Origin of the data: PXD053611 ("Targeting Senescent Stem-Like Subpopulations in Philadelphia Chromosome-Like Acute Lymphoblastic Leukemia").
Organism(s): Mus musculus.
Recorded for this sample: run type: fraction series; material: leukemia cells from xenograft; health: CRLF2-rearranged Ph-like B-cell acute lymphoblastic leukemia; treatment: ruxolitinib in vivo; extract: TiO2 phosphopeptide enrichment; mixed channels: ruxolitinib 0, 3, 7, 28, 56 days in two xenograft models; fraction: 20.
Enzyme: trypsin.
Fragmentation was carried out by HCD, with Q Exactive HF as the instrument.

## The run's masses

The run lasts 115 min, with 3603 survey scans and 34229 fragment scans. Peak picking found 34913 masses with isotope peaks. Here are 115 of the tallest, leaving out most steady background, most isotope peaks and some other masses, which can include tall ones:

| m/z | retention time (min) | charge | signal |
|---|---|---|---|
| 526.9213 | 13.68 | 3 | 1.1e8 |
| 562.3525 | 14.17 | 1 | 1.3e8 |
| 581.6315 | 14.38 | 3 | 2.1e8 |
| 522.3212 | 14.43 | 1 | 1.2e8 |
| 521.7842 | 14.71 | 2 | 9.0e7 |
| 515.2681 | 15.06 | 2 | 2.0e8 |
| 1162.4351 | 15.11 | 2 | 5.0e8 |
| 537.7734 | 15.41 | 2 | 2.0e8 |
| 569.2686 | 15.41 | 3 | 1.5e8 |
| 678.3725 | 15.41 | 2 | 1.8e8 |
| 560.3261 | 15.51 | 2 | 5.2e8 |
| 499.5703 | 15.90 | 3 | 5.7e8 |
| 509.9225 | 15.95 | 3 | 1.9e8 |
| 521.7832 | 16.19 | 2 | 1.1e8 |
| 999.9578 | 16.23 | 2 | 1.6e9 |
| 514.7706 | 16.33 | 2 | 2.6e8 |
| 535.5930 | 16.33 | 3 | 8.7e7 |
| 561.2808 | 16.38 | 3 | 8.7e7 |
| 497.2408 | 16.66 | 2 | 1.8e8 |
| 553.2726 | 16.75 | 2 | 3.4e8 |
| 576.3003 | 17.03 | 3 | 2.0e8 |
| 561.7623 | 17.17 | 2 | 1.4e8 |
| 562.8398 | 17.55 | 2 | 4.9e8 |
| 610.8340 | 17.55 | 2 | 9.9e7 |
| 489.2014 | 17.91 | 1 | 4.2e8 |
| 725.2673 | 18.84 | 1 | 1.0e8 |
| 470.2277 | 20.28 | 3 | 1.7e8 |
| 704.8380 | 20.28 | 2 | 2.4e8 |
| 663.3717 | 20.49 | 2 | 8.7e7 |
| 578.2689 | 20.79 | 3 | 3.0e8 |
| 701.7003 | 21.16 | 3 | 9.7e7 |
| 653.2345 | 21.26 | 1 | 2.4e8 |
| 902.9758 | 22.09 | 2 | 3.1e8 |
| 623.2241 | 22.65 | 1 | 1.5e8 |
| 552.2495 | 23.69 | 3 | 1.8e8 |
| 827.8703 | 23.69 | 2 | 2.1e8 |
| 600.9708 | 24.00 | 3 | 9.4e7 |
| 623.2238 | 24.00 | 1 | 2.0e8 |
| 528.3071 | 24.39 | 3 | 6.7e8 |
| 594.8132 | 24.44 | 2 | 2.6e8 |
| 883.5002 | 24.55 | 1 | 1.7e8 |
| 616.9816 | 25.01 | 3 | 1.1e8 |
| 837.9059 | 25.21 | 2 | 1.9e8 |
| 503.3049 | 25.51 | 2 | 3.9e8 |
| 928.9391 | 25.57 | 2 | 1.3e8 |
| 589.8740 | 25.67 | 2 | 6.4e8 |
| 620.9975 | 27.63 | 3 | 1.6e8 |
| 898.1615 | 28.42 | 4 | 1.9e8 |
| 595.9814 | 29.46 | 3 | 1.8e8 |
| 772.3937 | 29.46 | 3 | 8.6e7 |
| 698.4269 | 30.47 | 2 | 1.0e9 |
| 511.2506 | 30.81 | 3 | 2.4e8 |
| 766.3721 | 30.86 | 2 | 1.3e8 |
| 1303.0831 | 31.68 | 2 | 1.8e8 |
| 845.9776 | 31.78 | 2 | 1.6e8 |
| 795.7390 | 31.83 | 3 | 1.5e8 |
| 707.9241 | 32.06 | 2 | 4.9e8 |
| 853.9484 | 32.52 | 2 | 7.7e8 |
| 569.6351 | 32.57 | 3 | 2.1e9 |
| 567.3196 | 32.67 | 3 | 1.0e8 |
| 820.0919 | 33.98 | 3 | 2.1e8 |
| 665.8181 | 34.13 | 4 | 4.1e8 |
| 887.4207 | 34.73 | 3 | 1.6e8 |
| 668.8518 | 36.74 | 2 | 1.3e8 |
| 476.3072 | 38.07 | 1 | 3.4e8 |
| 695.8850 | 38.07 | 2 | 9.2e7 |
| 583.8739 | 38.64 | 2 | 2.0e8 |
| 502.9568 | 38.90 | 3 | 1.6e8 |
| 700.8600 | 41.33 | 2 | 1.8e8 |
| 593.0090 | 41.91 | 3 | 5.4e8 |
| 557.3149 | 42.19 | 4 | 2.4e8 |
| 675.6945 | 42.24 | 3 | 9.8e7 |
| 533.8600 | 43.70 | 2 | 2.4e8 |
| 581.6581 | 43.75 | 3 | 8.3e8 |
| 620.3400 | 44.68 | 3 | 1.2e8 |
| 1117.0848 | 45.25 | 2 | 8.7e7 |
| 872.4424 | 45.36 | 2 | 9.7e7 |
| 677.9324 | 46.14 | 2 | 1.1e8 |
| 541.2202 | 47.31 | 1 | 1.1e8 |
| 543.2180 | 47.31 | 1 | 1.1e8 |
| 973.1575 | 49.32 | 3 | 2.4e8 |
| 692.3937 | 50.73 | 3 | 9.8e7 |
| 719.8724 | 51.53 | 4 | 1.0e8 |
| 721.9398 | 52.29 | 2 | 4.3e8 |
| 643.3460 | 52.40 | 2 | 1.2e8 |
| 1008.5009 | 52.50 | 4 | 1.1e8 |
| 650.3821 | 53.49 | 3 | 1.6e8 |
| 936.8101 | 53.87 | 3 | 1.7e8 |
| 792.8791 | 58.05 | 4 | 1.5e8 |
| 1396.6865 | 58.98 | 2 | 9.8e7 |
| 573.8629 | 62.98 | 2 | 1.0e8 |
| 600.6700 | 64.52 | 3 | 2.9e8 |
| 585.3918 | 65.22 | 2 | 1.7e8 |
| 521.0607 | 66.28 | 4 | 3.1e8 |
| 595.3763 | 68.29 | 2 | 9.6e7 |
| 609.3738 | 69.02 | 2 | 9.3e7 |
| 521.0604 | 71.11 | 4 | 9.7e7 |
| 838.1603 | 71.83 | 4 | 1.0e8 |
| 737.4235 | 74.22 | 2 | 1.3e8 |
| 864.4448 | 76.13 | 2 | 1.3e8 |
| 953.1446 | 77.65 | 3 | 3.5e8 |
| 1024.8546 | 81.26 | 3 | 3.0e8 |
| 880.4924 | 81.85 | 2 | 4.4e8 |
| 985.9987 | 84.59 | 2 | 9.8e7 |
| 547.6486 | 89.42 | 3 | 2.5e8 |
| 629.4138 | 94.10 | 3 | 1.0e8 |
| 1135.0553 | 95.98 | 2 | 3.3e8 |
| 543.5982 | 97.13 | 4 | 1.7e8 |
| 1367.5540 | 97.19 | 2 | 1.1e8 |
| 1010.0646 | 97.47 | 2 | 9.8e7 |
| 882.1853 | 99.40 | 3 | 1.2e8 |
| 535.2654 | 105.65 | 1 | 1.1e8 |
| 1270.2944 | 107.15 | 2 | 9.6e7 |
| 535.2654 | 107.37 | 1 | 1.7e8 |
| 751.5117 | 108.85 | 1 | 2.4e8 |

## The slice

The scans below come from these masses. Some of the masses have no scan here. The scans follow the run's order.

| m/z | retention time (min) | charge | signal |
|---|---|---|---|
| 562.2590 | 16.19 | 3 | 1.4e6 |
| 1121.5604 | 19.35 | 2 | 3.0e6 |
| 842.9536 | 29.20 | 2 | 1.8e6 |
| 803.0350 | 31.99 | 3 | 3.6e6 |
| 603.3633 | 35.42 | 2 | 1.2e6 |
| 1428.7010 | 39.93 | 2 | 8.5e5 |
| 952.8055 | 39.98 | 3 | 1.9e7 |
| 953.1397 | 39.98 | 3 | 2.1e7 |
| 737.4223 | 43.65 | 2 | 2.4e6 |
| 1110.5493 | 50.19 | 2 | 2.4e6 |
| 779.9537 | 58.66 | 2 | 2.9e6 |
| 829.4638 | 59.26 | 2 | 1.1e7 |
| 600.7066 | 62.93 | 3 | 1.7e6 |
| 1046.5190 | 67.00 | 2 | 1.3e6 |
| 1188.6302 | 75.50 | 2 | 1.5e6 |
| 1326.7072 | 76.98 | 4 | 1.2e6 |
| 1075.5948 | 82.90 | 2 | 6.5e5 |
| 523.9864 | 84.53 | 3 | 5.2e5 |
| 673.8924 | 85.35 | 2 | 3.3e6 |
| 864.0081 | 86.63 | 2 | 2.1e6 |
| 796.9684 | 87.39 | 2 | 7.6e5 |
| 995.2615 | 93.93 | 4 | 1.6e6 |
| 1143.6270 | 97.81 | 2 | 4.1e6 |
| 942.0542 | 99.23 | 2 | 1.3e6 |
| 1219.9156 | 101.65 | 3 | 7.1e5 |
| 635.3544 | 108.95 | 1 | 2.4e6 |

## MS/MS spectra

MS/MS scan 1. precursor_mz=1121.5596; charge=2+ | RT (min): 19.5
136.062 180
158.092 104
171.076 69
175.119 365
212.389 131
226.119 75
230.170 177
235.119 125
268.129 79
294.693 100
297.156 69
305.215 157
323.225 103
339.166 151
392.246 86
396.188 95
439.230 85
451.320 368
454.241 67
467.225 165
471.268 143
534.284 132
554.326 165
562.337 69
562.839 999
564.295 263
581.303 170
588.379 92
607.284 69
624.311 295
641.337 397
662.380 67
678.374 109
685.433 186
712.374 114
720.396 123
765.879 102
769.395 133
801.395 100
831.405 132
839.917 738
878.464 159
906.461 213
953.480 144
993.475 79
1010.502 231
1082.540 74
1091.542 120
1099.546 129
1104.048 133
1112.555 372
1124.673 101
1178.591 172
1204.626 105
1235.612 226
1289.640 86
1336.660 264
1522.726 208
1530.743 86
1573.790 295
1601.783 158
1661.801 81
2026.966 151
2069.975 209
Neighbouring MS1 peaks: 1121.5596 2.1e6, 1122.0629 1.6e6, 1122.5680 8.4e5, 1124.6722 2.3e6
Sequences that fit:
1. [TMTpro]-SGDRGETGPAGPSGAP[Oxidation]GPAGAR	0.75
2. another sequence or form	0.25
Peak assignments: 839.917 [y19 2+]; 641.337 [y7]; 1112.555 [precursor-H2O 2+]; 175.119 [y1]; 624.311 [y7-NH3]; 1573.790 [a15]; 1336.660 [y16]; 564.295 [b3]; 1010.502 [y12]; 1235.612 [y15]; 906.461 [b6]; 1522.726 [y18]; 1178.591 [y14]; 467.225 [int. PAGPSG]; 878.464 [a6]; 1601.783 [b15]; 305.215 [cleaved tag]; 339.166 [int. AP[Oxidation]GP]; 953.480 [y11]; 471.268 [y5]; 769.395 [y9]; 831.405 [y19-NH3 2+]; 720.396 [b4]; 712.374 [y8]; 158.092 [y1-NH3]; 765.879 [b14 2+]; 801.395 [b15 2+]; 396.188 [int. P[Oxidation]GPAG]; 1530.743 [b14]; 392.246 [b1]; 1289.640 [b11]; 1661.801 [y19-NH3]; 993.475 [y12-NH3]; 268.129 [int. P[Oxidation]GP]; 226.119 [int. GPA]; 171.076 [int. P[Oxidation]G]; 297.156 [int. PAGA]; 454.241 [y5-NH3]

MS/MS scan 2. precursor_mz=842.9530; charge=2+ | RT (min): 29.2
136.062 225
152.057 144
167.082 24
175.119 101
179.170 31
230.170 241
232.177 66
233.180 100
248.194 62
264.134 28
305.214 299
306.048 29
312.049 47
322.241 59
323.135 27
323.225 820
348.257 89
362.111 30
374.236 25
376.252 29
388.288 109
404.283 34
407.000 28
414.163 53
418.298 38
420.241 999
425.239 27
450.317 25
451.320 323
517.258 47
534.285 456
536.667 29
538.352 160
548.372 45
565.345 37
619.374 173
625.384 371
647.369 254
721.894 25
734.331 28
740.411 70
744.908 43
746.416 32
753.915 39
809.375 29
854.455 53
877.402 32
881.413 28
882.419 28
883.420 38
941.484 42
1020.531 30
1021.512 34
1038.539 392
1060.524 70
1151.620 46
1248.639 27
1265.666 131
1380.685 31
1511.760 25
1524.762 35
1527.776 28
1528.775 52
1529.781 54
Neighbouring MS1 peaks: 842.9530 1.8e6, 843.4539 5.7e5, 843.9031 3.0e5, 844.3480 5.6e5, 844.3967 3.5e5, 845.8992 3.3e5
Sequences that fit:
1. [TMTpro]-N[Deamidated]NLPSNDSSK[TMTpro]	0.99
Peak assignments: 420.241 [b1]; 534.285 [b2]; 1038.539 [y7]; 625.384 [y3]; 451.320 [y1]; 305.214 [cleaved tag]; 647.369 [b3]; 619.374 [a3]; 538.352 [y2]; 1265.666 [y9]; 740.411 [y4]; 1060.524 [b7]; 854.455 [y5]; 414.163 [int. PSND]; 517.258 [b2-NH3]; 1151.620 [y8]; 941.484 [y6]; 1021.512 [y7-NH3]; 1020.531 [y7-H2O]; 1248.639 [y9-NH3]

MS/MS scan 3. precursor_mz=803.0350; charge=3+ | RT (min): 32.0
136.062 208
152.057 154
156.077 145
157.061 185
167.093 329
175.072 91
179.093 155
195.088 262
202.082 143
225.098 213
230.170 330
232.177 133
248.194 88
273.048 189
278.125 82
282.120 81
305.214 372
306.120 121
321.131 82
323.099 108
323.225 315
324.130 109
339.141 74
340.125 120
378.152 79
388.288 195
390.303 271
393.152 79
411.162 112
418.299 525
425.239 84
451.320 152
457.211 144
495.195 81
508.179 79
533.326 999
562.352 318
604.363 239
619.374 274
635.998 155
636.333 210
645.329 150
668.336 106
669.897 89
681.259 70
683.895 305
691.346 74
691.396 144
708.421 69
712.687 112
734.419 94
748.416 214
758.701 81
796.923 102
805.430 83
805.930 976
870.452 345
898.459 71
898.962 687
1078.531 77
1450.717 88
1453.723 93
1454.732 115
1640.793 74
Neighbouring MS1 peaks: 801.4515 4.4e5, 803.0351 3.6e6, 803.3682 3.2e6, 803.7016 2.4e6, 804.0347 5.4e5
Sequences that fit:
1. [TMTpro]-IDASK[TMTpro]NEEDEGHSNS[Phospho]S	0.65
2. [TMTpro]-IDASK[TMTpro]NEEDEGHS[Phospho]NSS	0.15
3. [TMTpro]-IDASK[TMTpro]NEEDEGHSNSS[Phospho]	0.15
The peaks do not settle the modification site.
Peak assignments under the best match: 533.326 [b2]; 805.930 [b9 2+]; 898.962 [b11 2+]; 418.299 [b1]; 305.214 [cleaved tag]; 870.452 [b10 2+]; 167.093 [int. GH-CO]; 562.352 [b5 2+]; 683.895 [b7 2+]; 619.374 [b6 2+]; 390.303 [a1]; 195.088 [int. GH]; 604.363 [b3]; 748.416 [b8 2+]; 225.098 [int. HS]; 273.048 [y2]; 691.396 [b4]; 202.082 [int. SN]; 306.120 [int. EGH-H2O]; 411.162 [int. EGHS]; 324.130 [int. EGH]; 796.923 [b9-H2O 2+]; 175.072 [y2-H3PO4]; 321.131 [int. HSN-H2O]; 282.120 [int. GHS]; 339.141 [int. HSN]

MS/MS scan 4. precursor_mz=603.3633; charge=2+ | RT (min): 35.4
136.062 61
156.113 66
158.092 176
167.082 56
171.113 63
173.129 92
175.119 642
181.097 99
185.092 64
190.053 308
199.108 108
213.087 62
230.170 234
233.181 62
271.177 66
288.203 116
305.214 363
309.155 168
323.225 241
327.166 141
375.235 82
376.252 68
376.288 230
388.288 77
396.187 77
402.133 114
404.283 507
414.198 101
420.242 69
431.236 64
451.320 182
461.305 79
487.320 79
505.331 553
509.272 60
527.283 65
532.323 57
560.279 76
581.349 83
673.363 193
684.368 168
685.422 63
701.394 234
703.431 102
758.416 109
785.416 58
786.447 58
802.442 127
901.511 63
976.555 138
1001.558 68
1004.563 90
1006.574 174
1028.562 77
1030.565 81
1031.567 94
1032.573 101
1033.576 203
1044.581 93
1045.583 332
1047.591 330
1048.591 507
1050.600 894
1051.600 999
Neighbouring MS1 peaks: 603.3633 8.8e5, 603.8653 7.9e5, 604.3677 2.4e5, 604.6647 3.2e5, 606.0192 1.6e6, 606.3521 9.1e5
Sequences that fit:
1. [TMTpro]-VTPTQSLR	0.99
Peak assignments: 175.119 [y1]; 505.331 [b2]; 404.283 [b1]; 305.214 [cleaved tag]; 701.394 [y6]; 376.288 [a1]; 158.092 [y1-NH3]; 684.368 [y6-NH3]; 309.155 [int. PTQ-H2O]; 327.166 [int. PTQ]; 802.442 [y7]; 288.203 [y2]; 703.431 [b4]; 414.198 [int. PTQS]; 375.235 [y3]; 487.320 [b2-H2O]; 271.177 [y2-NH3]; 527.283 [int. PTQSL]; 685.422 [b4-H2O]; 785.416 [y7-NH3]

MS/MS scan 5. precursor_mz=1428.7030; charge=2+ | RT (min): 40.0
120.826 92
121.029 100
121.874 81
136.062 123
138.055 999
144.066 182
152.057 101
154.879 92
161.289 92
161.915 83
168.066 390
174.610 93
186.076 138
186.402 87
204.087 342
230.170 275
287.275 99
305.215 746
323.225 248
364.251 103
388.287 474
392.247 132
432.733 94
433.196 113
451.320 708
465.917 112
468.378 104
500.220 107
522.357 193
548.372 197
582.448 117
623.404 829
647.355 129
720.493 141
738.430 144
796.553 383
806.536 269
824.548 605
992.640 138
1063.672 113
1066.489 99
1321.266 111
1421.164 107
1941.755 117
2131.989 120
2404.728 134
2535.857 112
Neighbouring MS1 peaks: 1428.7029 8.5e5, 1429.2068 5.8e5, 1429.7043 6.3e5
Sequences that fit:
1. [TMTpro]-SK[TMTpro]PAAADS[Phospho]EGEEEEDTAK[TMTpro]	0.90
Peak assignments: 623.404 [y3]; 305.215 [cleaved tag]; 451.320 [y1]; 824.548 [b2]; 796.553 [a2]; 806.536 [b2-H2O]; 522.357 [y2]; 738.430 [y4]; 992.640 [b4]; 392.247 [b1]; 1063.672 [b5]; 364.251 [a1]

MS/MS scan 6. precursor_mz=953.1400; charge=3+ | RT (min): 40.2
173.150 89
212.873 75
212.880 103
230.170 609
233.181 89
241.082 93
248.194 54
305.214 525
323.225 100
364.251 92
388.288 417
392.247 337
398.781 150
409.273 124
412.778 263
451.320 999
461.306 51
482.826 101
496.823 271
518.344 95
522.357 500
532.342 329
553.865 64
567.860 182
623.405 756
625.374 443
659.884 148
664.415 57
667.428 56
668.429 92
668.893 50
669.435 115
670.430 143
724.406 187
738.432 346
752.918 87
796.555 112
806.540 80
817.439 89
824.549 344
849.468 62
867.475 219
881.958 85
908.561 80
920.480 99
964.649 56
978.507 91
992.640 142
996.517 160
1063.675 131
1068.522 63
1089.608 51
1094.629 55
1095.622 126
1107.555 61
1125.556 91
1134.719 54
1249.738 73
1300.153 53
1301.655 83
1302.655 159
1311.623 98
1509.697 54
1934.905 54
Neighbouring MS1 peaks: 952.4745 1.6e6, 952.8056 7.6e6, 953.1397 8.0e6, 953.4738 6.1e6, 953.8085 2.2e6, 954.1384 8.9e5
Sequences that fit:
1. [TMTpro]-SK[TMTpro]PAAADS[Phospho]EGEEEEDTAK[TMTpro] picked at isotope +1	0.99
Peak assignments: 451.320 [y1]; 623.405 [y3]; 305.214 [cleaved tag]; 522.357 [y2]; 625.374 [b7 2+]; 738.432 [y4]; 824.549 [b2]; 392.247 [b1]; 532.342 [b5 2+]; 496.823 [b4 2+]; 412.778 [b2 2+]; 867.475 [y5]; 724.406 [b9-H3PO4 2+]; 567.860 [b6 2+]; 996.517 [y6]; 659.884 [b8-H3PO4 2+]; 992.640 [b4]; 1063.675 [b5]; 796.555 [a2]; 1311.623 [y9]; 364.251 [a1]; 1125.556 [y7]; 978.507 [y6-H2O]; 817.439 [b11-H3PO4 2+]; 752.918 [b10-H3PO4 2+]; 881.958 [b12-H3PO4 2+]; 806.540 [b2-H2O]; 1249.738 [b7]; 1068.522 [b15-H3PO4 2+]; 849.468 [y5-H2O]; 1107.555 [y7-H2O]; 964.649 [a4]; 1509.697 [y11-H3PO4]; 1134.719 [b6]; 461.306 [b3 2+]

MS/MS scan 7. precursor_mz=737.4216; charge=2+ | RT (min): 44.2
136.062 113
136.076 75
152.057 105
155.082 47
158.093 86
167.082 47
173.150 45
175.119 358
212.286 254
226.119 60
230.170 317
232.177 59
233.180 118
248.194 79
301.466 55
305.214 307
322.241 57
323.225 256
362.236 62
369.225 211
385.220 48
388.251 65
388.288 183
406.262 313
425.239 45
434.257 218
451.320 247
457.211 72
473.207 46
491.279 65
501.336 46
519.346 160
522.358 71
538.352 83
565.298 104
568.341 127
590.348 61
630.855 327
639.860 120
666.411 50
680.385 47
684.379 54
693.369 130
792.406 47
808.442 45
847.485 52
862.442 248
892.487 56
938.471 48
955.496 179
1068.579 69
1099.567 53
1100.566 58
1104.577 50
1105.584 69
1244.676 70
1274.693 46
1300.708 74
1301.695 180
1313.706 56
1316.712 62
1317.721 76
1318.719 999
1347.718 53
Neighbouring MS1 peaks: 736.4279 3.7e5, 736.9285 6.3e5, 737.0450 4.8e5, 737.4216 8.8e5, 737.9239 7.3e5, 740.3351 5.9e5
Sequences that fit:
1. [TMTpro]-TLPSSGPQNLR	0.99
Peak assignments: 175.119 [y1]; 406.262 [b1]; 305.214 [cleaved tag]; 955.496 [y9]; 519.346 [b2]; 158.093 [y1-NH3]; 1068.579 [y10]; 684.379 [y6]; 847.485 [b6]; 385.220 [y3-NH3]; 938.471 [y9-NH3]; 501.336 [b2-H2O]

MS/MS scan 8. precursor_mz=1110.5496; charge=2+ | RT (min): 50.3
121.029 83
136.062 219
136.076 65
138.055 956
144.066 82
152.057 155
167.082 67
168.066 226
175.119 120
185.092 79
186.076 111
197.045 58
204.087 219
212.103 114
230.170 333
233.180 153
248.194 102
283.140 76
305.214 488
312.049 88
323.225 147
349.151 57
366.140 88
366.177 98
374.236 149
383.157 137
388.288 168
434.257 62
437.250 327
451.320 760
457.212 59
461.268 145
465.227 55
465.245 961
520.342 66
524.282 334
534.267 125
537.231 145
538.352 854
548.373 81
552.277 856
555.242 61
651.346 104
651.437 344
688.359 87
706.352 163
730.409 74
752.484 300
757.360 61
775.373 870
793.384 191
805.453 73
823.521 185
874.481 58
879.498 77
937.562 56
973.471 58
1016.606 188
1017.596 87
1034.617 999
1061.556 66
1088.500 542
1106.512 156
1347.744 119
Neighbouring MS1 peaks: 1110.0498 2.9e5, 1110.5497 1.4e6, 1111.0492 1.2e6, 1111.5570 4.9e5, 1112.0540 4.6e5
Sequences that fit:
1. [TMTpro]-C[Carbamidomethyl]SPGS[Phospho]PTDPNATLSK[TMTpro]	0.75
2. [TMTpro]-C[Carbamidomethyl]SPGSPT[Phospho]DPNATLSK[TMTpro]	0.25
The peaks do not settle the modification site.
Peak assignments under the best match: 1034.617 [y7]; 465.245 [b1]; 775.373 [b5-H3PO4]; 552.277 [b2]; 538.352 [y2]; 451.320 [y1]; 1088.500 [b8-H3PO4]; 305.214 [cleaved tag]; 651.437 [y3]; 524.282 [a2]; 437.250 [a1]; 752.484 [y4]; 1016.606 [y7-H2O]; 823.521 [y5]; 706.352 [b4]; 534.267 [b2-H2O]; 1347.744 [y10]; 212.103 [int. PN]; 1017.596 [y7-NH3]; 185.092 [int. SP]; 283.140 [int. PNA]; 167.082 [int. SP-H2O]; 520.342 [y2-H2O]; 1061.556 [precursor-H3PO4 2+]; 973.471 [b7-H3PO4]; 937.562 [y6]

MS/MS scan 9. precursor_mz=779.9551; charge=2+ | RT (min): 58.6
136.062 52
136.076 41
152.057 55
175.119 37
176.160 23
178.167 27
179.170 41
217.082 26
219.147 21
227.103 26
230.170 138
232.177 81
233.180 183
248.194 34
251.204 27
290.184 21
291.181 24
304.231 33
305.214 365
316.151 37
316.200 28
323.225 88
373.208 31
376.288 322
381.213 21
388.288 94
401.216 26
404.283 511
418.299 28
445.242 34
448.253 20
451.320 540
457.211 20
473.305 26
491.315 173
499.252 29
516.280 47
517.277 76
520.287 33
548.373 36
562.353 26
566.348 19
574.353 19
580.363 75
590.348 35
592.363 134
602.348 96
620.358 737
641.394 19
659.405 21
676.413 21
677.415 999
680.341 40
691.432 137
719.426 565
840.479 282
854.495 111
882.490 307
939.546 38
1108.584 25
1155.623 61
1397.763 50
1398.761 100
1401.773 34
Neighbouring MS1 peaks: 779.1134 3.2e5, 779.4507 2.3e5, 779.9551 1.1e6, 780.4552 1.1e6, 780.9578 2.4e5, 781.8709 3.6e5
Sequences that fit:
1. [TMTpro]-VSQ[Deamidated]VIM[Oxidation]EK[TMTpro]	0.99
Peak assignments: 620.358 [b3]; 719.426 [b4]; 451.320 [y1]; 404.283 [b1]; 305.214 [cleaved tag]; 376.288 [a1]; 840.479 [y4]; 491.315 [b2]; 691.432 [a4]; 592.363 [a3]; 602.348 [b3-H2O]; 580.363 [y2]; 1155.623 [y7]; 939.546 [y5]; 316.151 [int. SQ[Deamidated]V]; 562.353 [y2-H2O]; 473.305 [b2-H2O]; 217.082 [int. SQ[Deamidated]]; 1108.584 [b7]

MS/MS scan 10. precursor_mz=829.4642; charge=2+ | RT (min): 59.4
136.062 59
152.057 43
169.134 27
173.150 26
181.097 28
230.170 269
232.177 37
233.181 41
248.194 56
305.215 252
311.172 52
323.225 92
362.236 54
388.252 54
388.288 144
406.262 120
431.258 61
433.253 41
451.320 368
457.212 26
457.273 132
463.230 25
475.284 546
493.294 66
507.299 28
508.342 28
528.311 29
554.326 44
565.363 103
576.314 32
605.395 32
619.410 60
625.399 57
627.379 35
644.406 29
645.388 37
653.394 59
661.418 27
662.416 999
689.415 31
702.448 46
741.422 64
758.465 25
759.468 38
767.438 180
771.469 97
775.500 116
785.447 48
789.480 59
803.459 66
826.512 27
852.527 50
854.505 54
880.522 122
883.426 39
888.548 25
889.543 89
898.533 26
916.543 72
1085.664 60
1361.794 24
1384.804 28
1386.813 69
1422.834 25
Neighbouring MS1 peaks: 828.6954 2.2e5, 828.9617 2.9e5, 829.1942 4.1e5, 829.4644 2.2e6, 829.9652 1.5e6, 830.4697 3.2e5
Sequences that fit:
1. [TMTpro]-TS[Phospho]PVNLPNK[TMTpro]	0.99
Peak assignments: 662.416 [y3]; 475.284 [b2-H3PO4]; 451.320 [y1]; 305.215 [cleaved tag]; 406.262 [b1]; 775.500 [y4]; 565.363 [y2]; 889.543 [y5]; 1085.664 [y7]; 388.252 [y4 2+]; 311.172 [int. PVN]; 785.447 [b5-H3PO4]; 883.426 [b5]; 645.388 [y3-NH3]; 644.406 [y3-H2O]; 898.533 [b6-H3PO4]

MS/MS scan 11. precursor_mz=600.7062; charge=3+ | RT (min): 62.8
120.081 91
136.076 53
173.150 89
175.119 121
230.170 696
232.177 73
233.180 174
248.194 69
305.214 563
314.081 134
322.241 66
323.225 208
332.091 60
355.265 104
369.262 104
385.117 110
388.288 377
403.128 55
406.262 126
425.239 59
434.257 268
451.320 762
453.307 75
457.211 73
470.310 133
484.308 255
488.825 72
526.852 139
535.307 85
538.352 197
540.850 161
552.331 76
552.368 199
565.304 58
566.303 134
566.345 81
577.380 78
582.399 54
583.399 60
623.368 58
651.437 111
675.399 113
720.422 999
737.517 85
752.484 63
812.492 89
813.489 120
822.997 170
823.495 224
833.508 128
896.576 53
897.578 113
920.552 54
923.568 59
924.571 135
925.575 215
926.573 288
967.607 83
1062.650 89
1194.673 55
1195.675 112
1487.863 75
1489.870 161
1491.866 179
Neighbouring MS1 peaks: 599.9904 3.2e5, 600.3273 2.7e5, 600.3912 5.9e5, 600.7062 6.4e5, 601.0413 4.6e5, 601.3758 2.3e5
Sequences that fit:
1. [TMTpro]-ETK[TMTpro]LPGDK[TMTpro]	0.99
Peak assignments: 720.422 [y4]; 451.320 [y1]; 305.214 [cleaved tag]; 434.257 [b1]; 484.308 [b3 2+]; 540.850 [b4 2+]; 833.508 [y5]; 406.262 [a1]; 675.399 [b7 2+]; 535.307 [b2]; 967.607 [b3]; 566.345 [y2]; 623.368 [y3]

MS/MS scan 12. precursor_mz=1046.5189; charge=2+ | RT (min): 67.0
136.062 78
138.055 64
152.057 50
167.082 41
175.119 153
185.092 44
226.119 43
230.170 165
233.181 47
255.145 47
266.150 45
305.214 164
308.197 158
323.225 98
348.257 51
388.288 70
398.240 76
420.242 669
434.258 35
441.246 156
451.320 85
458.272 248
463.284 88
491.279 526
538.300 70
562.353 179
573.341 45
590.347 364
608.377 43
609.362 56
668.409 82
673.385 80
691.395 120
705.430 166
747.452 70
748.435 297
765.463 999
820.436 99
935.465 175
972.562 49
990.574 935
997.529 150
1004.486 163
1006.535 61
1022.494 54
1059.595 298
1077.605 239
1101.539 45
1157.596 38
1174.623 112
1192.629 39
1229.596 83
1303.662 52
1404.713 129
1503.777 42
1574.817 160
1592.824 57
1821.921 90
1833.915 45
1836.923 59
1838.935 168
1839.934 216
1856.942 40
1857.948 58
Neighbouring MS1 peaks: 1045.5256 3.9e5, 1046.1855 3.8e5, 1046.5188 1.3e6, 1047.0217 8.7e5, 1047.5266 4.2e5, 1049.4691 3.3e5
Sequences that fit:
1. [TMTpro]-DAVTEDS[Phospho]PQPPLPSVR	0.99
Peak assignments: 765.463 [y7]; 990.574 [y9]; 420.242 [b1]; 491.279 [b2]; 590.347 [b3]; 1059.595 [y10-H3PO4]; 748.435 [y7-NH3]; 458.272 [y4]; 562.353 [a3]; 935.465 [b6]; 305.214 [cleaved tag]; 1004.486 [b7-H3PO4]; 1574.817 [y15-H3PO4]; 308.197 [int. PPL]; 441.246 [y4-NH3]; 175.119 [y1]; 997.529 [precursor-H3PO4 2+]; 1404.713 [y13-H3PO4]; 691.395 [b4]; 1174.623 [y11-H3PO4]; 820.436 [b5]; 463.284 [a2]; 1229.596 [b9-H3PO4]; 668.409 [y6]; 673.385 [b4-H2O]; 747.452 [y7-H2O]; 1303.662 [y12-H3PO4]; 972.562 [y9-H2O]; 1101.539 [b8-H3PO4]; 185.092 [int. PS]; 226.119 [int. PQ]; 1503.777 [y14-H3PO4]; 167.082 [int. PS-H2O]

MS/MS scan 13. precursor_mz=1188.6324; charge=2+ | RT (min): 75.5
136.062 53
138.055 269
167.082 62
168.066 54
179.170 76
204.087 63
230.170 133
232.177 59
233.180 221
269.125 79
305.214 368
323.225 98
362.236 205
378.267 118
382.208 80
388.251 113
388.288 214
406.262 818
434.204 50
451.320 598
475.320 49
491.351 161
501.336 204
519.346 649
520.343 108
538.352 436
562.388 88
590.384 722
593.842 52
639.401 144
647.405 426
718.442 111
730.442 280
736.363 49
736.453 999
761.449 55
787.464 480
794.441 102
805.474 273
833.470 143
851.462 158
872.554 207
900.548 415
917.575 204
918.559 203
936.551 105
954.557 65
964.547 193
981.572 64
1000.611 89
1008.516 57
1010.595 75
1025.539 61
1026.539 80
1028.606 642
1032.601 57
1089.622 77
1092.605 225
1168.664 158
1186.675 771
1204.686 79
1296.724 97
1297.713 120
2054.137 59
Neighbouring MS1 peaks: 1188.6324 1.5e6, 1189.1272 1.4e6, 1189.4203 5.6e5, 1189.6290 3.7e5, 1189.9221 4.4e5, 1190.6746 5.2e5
Sequences that fit:
1. [TMTpro]-TLAGM[Oxidation]GLQPGNIS[Phospho]PTSK[TMTpro]	0.99
Peak assignments: 736.453 [y4]; 406.262 [b1]; 1186.675 [y9-H3PO4]; 590.384 [b3]; 519.346 [b2]; 1028.606 [b8-CH4SO]; 451.320 [y1]; 787.464 [b6-CH4SO]; 538.352 [y2]; 647.405 [b4]; 900.548 [b7-CH4SO]; 305.214 [cleaved tag]; 730.442 [b5-CH4SO]; 805.474 [y5-H3PO4]; 1092.605 [b8]; 501.336 [b2-H2O]; 918.559 [y6-H3PO4]; 964.547 [b7]; 491.351 [a2]; 851.462 [b6]; 639.401 [y3]; 378.267 [a1]; 718.442 [y4-H2O]; 520.343 [y2-H2O]; 936.551 [a7]; 794.441 [b5]; 1296.724 [b11-CH4SO]; 562.388 [a3]; 382.208 [int. PGNI]; 269.125 [int. PGN]; 1089.622 [y8-H3PO4]; 1032.601 [y7-H3PO4]; 593.842 [y9-H3PO4 2+]

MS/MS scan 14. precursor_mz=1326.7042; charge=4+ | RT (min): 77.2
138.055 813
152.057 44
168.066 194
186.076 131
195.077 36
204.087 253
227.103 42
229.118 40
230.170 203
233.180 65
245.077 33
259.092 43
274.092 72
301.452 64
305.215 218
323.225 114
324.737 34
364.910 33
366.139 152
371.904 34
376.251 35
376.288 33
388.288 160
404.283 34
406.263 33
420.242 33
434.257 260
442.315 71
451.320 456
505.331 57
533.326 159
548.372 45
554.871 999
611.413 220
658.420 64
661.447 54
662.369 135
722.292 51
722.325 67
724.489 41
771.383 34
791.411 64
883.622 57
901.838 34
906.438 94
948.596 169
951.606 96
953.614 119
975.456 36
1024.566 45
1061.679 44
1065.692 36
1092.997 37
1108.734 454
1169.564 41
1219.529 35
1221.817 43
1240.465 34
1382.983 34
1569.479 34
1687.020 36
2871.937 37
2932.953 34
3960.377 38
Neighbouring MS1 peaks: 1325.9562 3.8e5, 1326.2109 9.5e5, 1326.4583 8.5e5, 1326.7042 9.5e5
Sequences that fit: none found

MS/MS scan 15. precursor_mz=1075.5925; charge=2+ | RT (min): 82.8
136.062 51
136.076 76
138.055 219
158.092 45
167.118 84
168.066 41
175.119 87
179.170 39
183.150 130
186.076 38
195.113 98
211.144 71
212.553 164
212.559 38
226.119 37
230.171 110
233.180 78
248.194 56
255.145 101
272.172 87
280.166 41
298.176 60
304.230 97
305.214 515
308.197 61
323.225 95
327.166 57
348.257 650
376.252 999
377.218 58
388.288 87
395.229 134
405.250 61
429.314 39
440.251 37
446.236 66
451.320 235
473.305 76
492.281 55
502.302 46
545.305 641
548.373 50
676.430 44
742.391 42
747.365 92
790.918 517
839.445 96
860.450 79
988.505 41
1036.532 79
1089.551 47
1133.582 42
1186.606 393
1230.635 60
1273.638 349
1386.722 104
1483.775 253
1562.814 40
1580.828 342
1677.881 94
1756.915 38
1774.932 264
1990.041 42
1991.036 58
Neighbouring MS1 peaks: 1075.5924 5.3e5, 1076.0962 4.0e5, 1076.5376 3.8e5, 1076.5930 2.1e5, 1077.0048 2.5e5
Sequences that fit:
1. [TMTpro]-APPPPISPTQLSDVSSPR	0.99
Peak assignments: 376.252 [b1]; 348.257 [a1]; 545.305 [y5]; 790.918 [y15 2+]; 305.214 [cleaved tag]; 1186.606 [y11]; 1273.638 [y12]; 1580.828 [y15]; 1774.932 [y17]; 1483.775 [y14]; 395.229 [int. PPIS]; 183.150 [int. PI-CO]; 1386.722 [y13]; 255.145 [y2-NH3]; 195.113 [int. PP]; 839.445 [y16 2+]; 1677.881 [y16]; 747.365 [y7]; 175.119 [y1]; 272.172 [y2]; 167.118 [int. PP-CO]; 860.450 [y8]; 473.305 [b2]; 211.144 [int. PI]; 446.236 [y4]; 308.197 [int. PPI]; 405.250 [int. PPPI]; 298.176 [int. PIS]; 327.166 [int. PTQ]; 492.281 [int. PPPIS]; 1089.551 [y10]; 502.302 [int. PPPPI]; 158.092 [y1-NH3]; 742.391 [y14 2+]; 988.505 [y9]; 280.166 [int. PIS-H2O]; 1562.814 [y15-H2O]; 1756.915 [y17-H2O]; 440.251 [int. PTQL]

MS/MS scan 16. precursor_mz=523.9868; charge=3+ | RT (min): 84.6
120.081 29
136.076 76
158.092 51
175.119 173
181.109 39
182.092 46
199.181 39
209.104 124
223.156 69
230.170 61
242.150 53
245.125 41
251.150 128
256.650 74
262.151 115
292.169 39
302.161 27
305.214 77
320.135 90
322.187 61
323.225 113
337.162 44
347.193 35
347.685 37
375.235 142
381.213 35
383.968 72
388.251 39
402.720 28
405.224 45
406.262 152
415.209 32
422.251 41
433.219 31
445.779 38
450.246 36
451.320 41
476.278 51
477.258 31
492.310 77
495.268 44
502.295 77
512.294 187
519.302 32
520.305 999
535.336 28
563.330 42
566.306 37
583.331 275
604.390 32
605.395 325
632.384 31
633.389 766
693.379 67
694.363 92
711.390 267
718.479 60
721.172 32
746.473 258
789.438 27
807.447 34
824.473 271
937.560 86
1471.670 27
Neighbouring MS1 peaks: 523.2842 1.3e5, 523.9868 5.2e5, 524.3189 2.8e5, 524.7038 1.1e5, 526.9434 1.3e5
Sequences that fit:
1. [TMTpro]-TNLLLQAHLSR	0.99
Peak assignments: 520.305 [b2]; 633.389 [b3]; 605.395 [a3]; 583.331 [y5]; 824.473 [y7]; 711.390 [y6]; 746.473 [b4]; 512.294 [y4]; 175.119 [y1]; 406.262 [b1]; 375.235 [y3]; 251.150 [int. HL]; 209.104 [int. AH]; 262.151 [y2]; 694.363 [y6-NH3]; 937.560 [y8]; 502.295 [b2-H2O]; 492.310 [a2]; 305.214 [cleaved tag]; 256.650 [y4 2+]; 223.156 [int. HL-CO]; 693.379 [y6-H2O]; 322.187 [int. AHL]; 718.479 [a4]; 242.150 [int. LQ]; 158.092 [y1-NH3]; 337.162 [int. QAH]; 495.268 [y4-NH3]; 245.125 [y2-NH3]; 181.109 [int. AH-CO]; 292.169 [y5 2+]; 347.685 [y6-NH3 2+]; 566.306 [y5-NH3]; 450.246 [int. LQAH]; 347.193 [y6-H2O 2+]; 807.447 [y7-NH3]

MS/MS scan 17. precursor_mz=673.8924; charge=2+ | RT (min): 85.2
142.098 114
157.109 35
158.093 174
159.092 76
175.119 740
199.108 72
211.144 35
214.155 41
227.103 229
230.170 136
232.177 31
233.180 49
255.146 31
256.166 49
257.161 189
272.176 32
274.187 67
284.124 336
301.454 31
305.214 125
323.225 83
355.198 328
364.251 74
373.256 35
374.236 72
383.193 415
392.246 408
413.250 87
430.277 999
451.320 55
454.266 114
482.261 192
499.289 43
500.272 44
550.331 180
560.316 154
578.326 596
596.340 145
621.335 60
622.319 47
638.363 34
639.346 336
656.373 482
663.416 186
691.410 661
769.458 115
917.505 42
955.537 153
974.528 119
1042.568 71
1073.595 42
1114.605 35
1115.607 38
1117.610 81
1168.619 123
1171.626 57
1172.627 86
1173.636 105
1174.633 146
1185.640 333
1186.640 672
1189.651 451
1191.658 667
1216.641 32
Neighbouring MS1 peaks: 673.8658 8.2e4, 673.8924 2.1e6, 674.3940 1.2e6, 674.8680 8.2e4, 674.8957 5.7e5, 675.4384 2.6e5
Sequences that fit:
1. [TMTpro]-SWIPEGVVR	0.99
Peak assignments: 430.277 [y4]; 175.119 [y1]; 691.410 [b3]; 578.326 [b2]; 656.373 [y6]; 383.193 [int. PEGV]; 392.246 [b1]; 284.124 [int. PEG]; 639.346 [y6-NH3]; 227.103 [int. PE]; 482.261 [int. PEGVV]; 257.161 [y2-NH3]; 663.416 [a3]; 550.331 [a2]; 158.093 [y1-NH3]; 560.316 [b2-H2O]; 955.537 [y8]; 305.214 [cleaved tag]; 974.528 [b6]; 769.458 [y7]; 413.250 [y4-NH3]; 159.092 [immonium W]; 364.251 [a1]; 199.108 [int. PE-CO]; 274.187 [y2]; 256.166 [int. GVV]; 1073.595 [b7]; 917.505 [b5]; 157.109 [y1-H2O]; 211.144 [int. IP]; 373.256 [y3]; 638.363 [y6-H2O]

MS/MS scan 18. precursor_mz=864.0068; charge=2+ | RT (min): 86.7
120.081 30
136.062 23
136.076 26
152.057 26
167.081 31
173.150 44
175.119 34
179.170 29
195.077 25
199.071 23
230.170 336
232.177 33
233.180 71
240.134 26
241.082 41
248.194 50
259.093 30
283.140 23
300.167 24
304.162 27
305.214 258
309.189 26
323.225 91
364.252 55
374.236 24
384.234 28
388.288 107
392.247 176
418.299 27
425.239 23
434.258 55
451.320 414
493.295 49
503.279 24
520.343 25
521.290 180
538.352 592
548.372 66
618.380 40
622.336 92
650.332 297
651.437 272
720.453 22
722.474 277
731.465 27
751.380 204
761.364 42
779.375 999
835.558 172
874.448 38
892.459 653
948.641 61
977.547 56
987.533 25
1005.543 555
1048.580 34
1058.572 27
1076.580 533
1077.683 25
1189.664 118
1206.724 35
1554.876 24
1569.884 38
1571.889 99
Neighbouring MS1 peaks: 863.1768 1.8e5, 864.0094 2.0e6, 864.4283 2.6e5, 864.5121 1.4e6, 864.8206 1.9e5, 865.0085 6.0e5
Sequences that fit:
1. [TMTpro]-SEEEILAISK[TMTpro]	0.99
Peak assignments: 779.375 [b4]; 892.459 [b5]; 538.352 [y2]; 1005.543 [b6]; 1076.580 [b7]; 451.320 [y1]; 650.332 [b3]; 722.474 [y4]; 651.437 [y3]; 305.214 [cleaved tag]; 751.380 [a4]; 521.290 [b2]; 392.247 [b1]; 835.558 [y5]; 1189.664 [b8]; 622.336 [a3]; 948.641 [y6]; 977.547 [a6]; 364.252 [a1]; 493.295 [a2]; 761.364 [b4-H2O]; 241.082 [int. EE-H2O]; 874.448 [b5-H2O]; 1206.724 [y8]; 1048.580 [a7]; 259.093 [int. EE]; 1058.572 [b7-H2O]; 1077.683 [y7]; 520.343 [y2-H2O]; 987.533 [b6-H2O]; 503.279 [b2-H2O]

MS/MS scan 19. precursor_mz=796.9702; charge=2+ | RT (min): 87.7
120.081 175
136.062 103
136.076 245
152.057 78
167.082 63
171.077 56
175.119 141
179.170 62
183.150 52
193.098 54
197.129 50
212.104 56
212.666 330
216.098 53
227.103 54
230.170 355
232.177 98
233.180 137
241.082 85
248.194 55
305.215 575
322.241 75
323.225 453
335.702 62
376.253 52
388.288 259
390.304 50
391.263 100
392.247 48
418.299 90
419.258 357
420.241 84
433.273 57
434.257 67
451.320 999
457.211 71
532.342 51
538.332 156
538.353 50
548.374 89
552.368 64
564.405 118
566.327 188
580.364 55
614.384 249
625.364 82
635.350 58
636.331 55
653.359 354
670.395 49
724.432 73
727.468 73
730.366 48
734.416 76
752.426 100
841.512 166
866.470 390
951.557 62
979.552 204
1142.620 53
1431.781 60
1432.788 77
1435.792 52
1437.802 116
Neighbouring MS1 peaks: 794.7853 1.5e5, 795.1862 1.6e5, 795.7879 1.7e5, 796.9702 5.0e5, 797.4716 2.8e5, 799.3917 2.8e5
Sequences that fit:
1. [TMTpro]-NFSVNLYK[TMTpro]	0.99
Peak assignments: 451.320 [y1]; 305.215 [cleaved tag]; 866.470 [b5]; 419.258 [b1]; 653.359 [b3]; 614.384 [y2]; 136.076 [immonium Y]; 979.552 [b6]; 566.327 [b2]; 120.081 [immonium F]; 841.512 [y4]; 538.332 [a2]; 752.426 [b4]; 391.263 [a1]; 625.364 [a3]; 734.416 [b4-H2O]; 724.432 [a4]; 727.468 [y3]; 951.557 [a6]; 635.350 [b3-H2O]; 636.331 [b3-NH3]; 1142.620 [b7]

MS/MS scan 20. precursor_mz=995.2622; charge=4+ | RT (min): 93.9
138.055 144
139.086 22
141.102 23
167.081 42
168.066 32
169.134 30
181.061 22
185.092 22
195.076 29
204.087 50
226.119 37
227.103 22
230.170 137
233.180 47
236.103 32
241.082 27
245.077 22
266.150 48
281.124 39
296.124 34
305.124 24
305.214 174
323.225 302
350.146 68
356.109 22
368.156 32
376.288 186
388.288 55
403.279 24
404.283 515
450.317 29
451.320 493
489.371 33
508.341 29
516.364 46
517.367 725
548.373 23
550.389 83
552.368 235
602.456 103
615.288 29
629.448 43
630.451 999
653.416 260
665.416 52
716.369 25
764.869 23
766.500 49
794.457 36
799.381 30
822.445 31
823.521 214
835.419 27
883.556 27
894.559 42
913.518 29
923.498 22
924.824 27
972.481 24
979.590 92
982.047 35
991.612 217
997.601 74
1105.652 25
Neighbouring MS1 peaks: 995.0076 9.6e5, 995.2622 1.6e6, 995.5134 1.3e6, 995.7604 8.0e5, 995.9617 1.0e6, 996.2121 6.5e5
Sequences that fit: unidentified

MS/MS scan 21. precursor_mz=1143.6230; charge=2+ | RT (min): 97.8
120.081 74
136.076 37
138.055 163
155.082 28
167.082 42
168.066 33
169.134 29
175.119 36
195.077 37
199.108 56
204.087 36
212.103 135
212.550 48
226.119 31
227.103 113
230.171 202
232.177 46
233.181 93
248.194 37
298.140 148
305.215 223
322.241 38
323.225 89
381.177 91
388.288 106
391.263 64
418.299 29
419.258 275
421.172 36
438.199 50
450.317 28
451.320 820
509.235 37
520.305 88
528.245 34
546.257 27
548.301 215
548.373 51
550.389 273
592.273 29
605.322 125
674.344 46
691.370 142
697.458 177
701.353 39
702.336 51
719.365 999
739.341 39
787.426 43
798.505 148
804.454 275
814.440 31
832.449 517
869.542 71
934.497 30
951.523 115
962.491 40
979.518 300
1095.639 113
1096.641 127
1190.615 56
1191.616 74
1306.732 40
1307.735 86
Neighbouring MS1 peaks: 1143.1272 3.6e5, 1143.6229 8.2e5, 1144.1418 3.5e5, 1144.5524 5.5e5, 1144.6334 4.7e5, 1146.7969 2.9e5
Sequences that fit:
1. [TMTpro]-NEGNIFPNPEATFVK[TMTpro] picked at isotope +1	0.90
Peak assignments: 719.365 [b4]; 451.320 [y1]; 832.449 [b5]; 979.518 [b6]; 419.258 [b1]; 804.454 [a5]; 550.389 [y2]; 305.215 [cleaved tag]; 548.301 [b2]; 697.458 [y3]; 798.505 [y4]; 298.140 [int. PEA]; 691.370 [a4]; 212.103 [int. PN]; 1096.641 [y7 isotope]; 605.322 [b3]; 951.523 [a6]; 227.103 [int. PE]; 1095.639 [y7]; 520.305 [a2]; 1307.735 [y9 isotope]; 120.081 [immonium F]; 1191.616 [b8 isotope]; 869.542 [y5]; 391.263 [a1]; 199.108 [int. PE-CO]; 1190.615 [b8]; 702.336 [b4-NH3]; 438.199 [int. PNPE]; 962.491 [b6-NH3]; 1306.732 [y9]; 701.353 [b4-H2O]; 509.235 [int. PNPEA]; 814.440 [b5-H2O]; 546.257 [int. PEATF]

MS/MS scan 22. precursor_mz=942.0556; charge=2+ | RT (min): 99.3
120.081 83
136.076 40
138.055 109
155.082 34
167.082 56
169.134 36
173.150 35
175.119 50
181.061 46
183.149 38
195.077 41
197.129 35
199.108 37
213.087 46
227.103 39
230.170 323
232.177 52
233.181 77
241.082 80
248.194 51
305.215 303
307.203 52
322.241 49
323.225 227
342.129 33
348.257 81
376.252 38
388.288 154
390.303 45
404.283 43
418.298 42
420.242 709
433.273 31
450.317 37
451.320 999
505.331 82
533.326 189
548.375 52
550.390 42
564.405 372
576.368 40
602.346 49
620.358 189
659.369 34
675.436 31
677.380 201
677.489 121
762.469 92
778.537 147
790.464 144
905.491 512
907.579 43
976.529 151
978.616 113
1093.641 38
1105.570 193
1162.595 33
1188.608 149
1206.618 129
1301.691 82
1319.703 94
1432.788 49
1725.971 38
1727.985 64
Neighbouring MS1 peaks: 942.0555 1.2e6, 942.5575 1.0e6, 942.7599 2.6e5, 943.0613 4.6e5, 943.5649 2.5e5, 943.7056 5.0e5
Sequences that fit:
1. [TMTpro]-IDGTERETILK[TMTpro]	0.99
Peak assignments: 451.320 [y1]; 564.405 [y2]; 305.215 [cleaved tag]; 533.326 [b2]; 976.529 [b6]; 1188.608 [b8-H2O]; 778.537 [y4]; 1206.618 [b8]; 677.489 [y3]; 1319.703 [b9]; 505.331 [a2]; 1301.691 [b9-H2O]; 1432.788 [b10]; 390.303 [a1]; 907.579 [y5]; 418.298 [b1]

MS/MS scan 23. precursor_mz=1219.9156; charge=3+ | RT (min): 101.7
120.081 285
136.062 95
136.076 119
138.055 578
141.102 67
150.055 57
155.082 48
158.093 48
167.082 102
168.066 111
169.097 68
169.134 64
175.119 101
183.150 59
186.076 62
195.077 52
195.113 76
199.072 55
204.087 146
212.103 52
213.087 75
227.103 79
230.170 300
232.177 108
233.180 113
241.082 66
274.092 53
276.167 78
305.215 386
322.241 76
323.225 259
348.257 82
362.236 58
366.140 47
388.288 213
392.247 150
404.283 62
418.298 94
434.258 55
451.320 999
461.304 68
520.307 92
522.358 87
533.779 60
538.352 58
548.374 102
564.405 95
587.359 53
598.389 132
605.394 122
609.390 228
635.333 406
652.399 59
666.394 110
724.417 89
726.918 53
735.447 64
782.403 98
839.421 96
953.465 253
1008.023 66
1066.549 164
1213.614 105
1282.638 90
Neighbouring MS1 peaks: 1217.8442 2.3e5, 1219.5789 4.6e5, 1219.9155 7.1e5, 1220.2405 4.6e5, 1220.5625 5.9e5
Sequences that fit:
1. [TMTpro]-SQDFGNLFS[Phospho]FPS[Phospho]YSQK[TMTpro]SEDDSAK[TMTpro] picked at isotope +1	0.15
2. [TMTpro]-SQDFGNLFS[Phospho]FPSYSQK[TMTpro]S[Phospho]EDDSAK[TMTpro] picked at isotope +1	0.10
3. [TMTpro]-SQDFGNLFSFPSYS[Phospho]QK[TMTpro]S[Phospho]EDDSAK[TMTpro] picked at isotope +1	0.10
4. [TMTpro]-SQDFGNLFS[Phospho]FPSYS[Phospho]QK[TMTpro]SEDDSAK[TMTpro] picked at isotope +1	0.10
5. another sequence or form	0.55
The peaks do not settle the modification site.
Peak assignments under the best match: 451.320 [y1]; 635.333 [b3]; 305.215 [cleaved tag]; 120.081 [immonium F]; 953.465 [b6]; 609.390 [y3]; 1066.549 [b7]; 392.247 [b1]; 136.076 [immonium Y]; 1213.614 [b8]; 782.403 [b4]; 839.421 [b5]; 520.307 [b2]; 1282.638 [b9-H3PO4]; 724.417 [y4]; 522.358 [y2]

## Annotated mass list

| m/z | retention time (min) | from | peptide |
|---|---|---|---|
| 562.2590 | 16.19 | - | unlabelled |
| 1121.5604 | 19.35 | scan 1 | [TMTpro]-SGDRGETGPAGPSGAP[Oxidation]GPAGAR (uncertain) |
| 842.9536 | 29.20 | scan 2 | [TMTpro]-N[Deamidated]NLPSNDSSK[TMTpro] |
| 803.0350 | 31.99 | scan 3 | [TMTpro]-IDASK[TMTpro]NEEDEGHSNS[Phospho]S (site uncertain) |
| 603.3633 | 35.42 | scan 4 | [TMTpro]-VTPTQSLR |
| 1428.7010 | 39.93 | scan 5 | [TMTpro]-SK[TMTpro]PAAADS[Phospho]EGEEEEDTAK[TMTpro] |
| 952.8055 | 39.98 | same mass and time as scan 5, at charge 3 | [TMTpro]-SK[TMTpro]PAAADS[Phospho]EGEEEEDTAK[TMTpro] |
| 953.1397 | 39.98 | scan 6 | [TMTpro]-SK[TMTpro]PAAADS[Phospho]EGEEEEDTAK[TMTpro] picked at isotope +1 |
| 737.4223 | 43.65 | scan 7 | [TMTpro]-TLPSSGPQNLR |
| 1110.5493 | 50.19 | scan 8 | [TMTpro]-C[Carbamidomethyl]SPGS[Phospho]PTDPNATLSK[TMTpro] (site uncertain) |
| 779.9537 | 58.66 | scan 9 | [TMTpro]-VSQ[Deamidated]VIM[Oxidation]EK[TMTpro] |
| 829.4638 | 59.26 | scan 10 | [TMTpro]-TS[Phospho]PVNLPNK[TMTpro] |
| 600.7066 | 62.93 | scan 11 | [TMTpro]-ETK[TMTpro]LPGDK[TMTpro] |
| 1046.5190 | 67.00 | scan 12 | [TMTpro]-DAVTEDS[Phospho]PQPPLPSVR |
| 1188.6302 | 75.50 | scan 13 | [TMTpro]-TLAGM[Oxidation]GLQPGNIS[Phospho]PTSK[TMTpro] |
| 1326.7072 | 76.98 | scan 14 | unlabelled |
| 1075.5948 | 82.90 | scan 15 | [TMTpro]-APPPPISPTQLSDVSSPR |
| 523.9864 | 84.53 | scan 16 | [TMTpro]-TNLLLQAHLSR |
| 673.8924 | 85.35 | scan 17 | [TMTpro]-SWIPEGVVR |
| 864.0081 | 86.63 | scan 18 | [TMTpro]-SEEEILAISK[TMTpro] |
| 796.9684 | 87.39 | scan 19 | [TMTpro]-NFSVNLYK[TMTpro] |
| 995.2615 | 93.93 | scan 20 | unlabelled |
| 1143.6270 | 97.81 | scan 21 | [TMTpro]-NEGNIFPNPEATFVK[TMTpro] picked at isotope +1 |
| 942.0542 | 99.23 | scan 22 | [TMTpro]-IDGTERETILK[TMTpro] |
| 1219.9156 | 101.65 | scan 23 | [TMTpro]-SQDFGNLFS[Phospho]FPS[Phospho]YSQK[TMTpro]SEDDSAK[TMTpro] picked at isotope +1 (only a guess) |
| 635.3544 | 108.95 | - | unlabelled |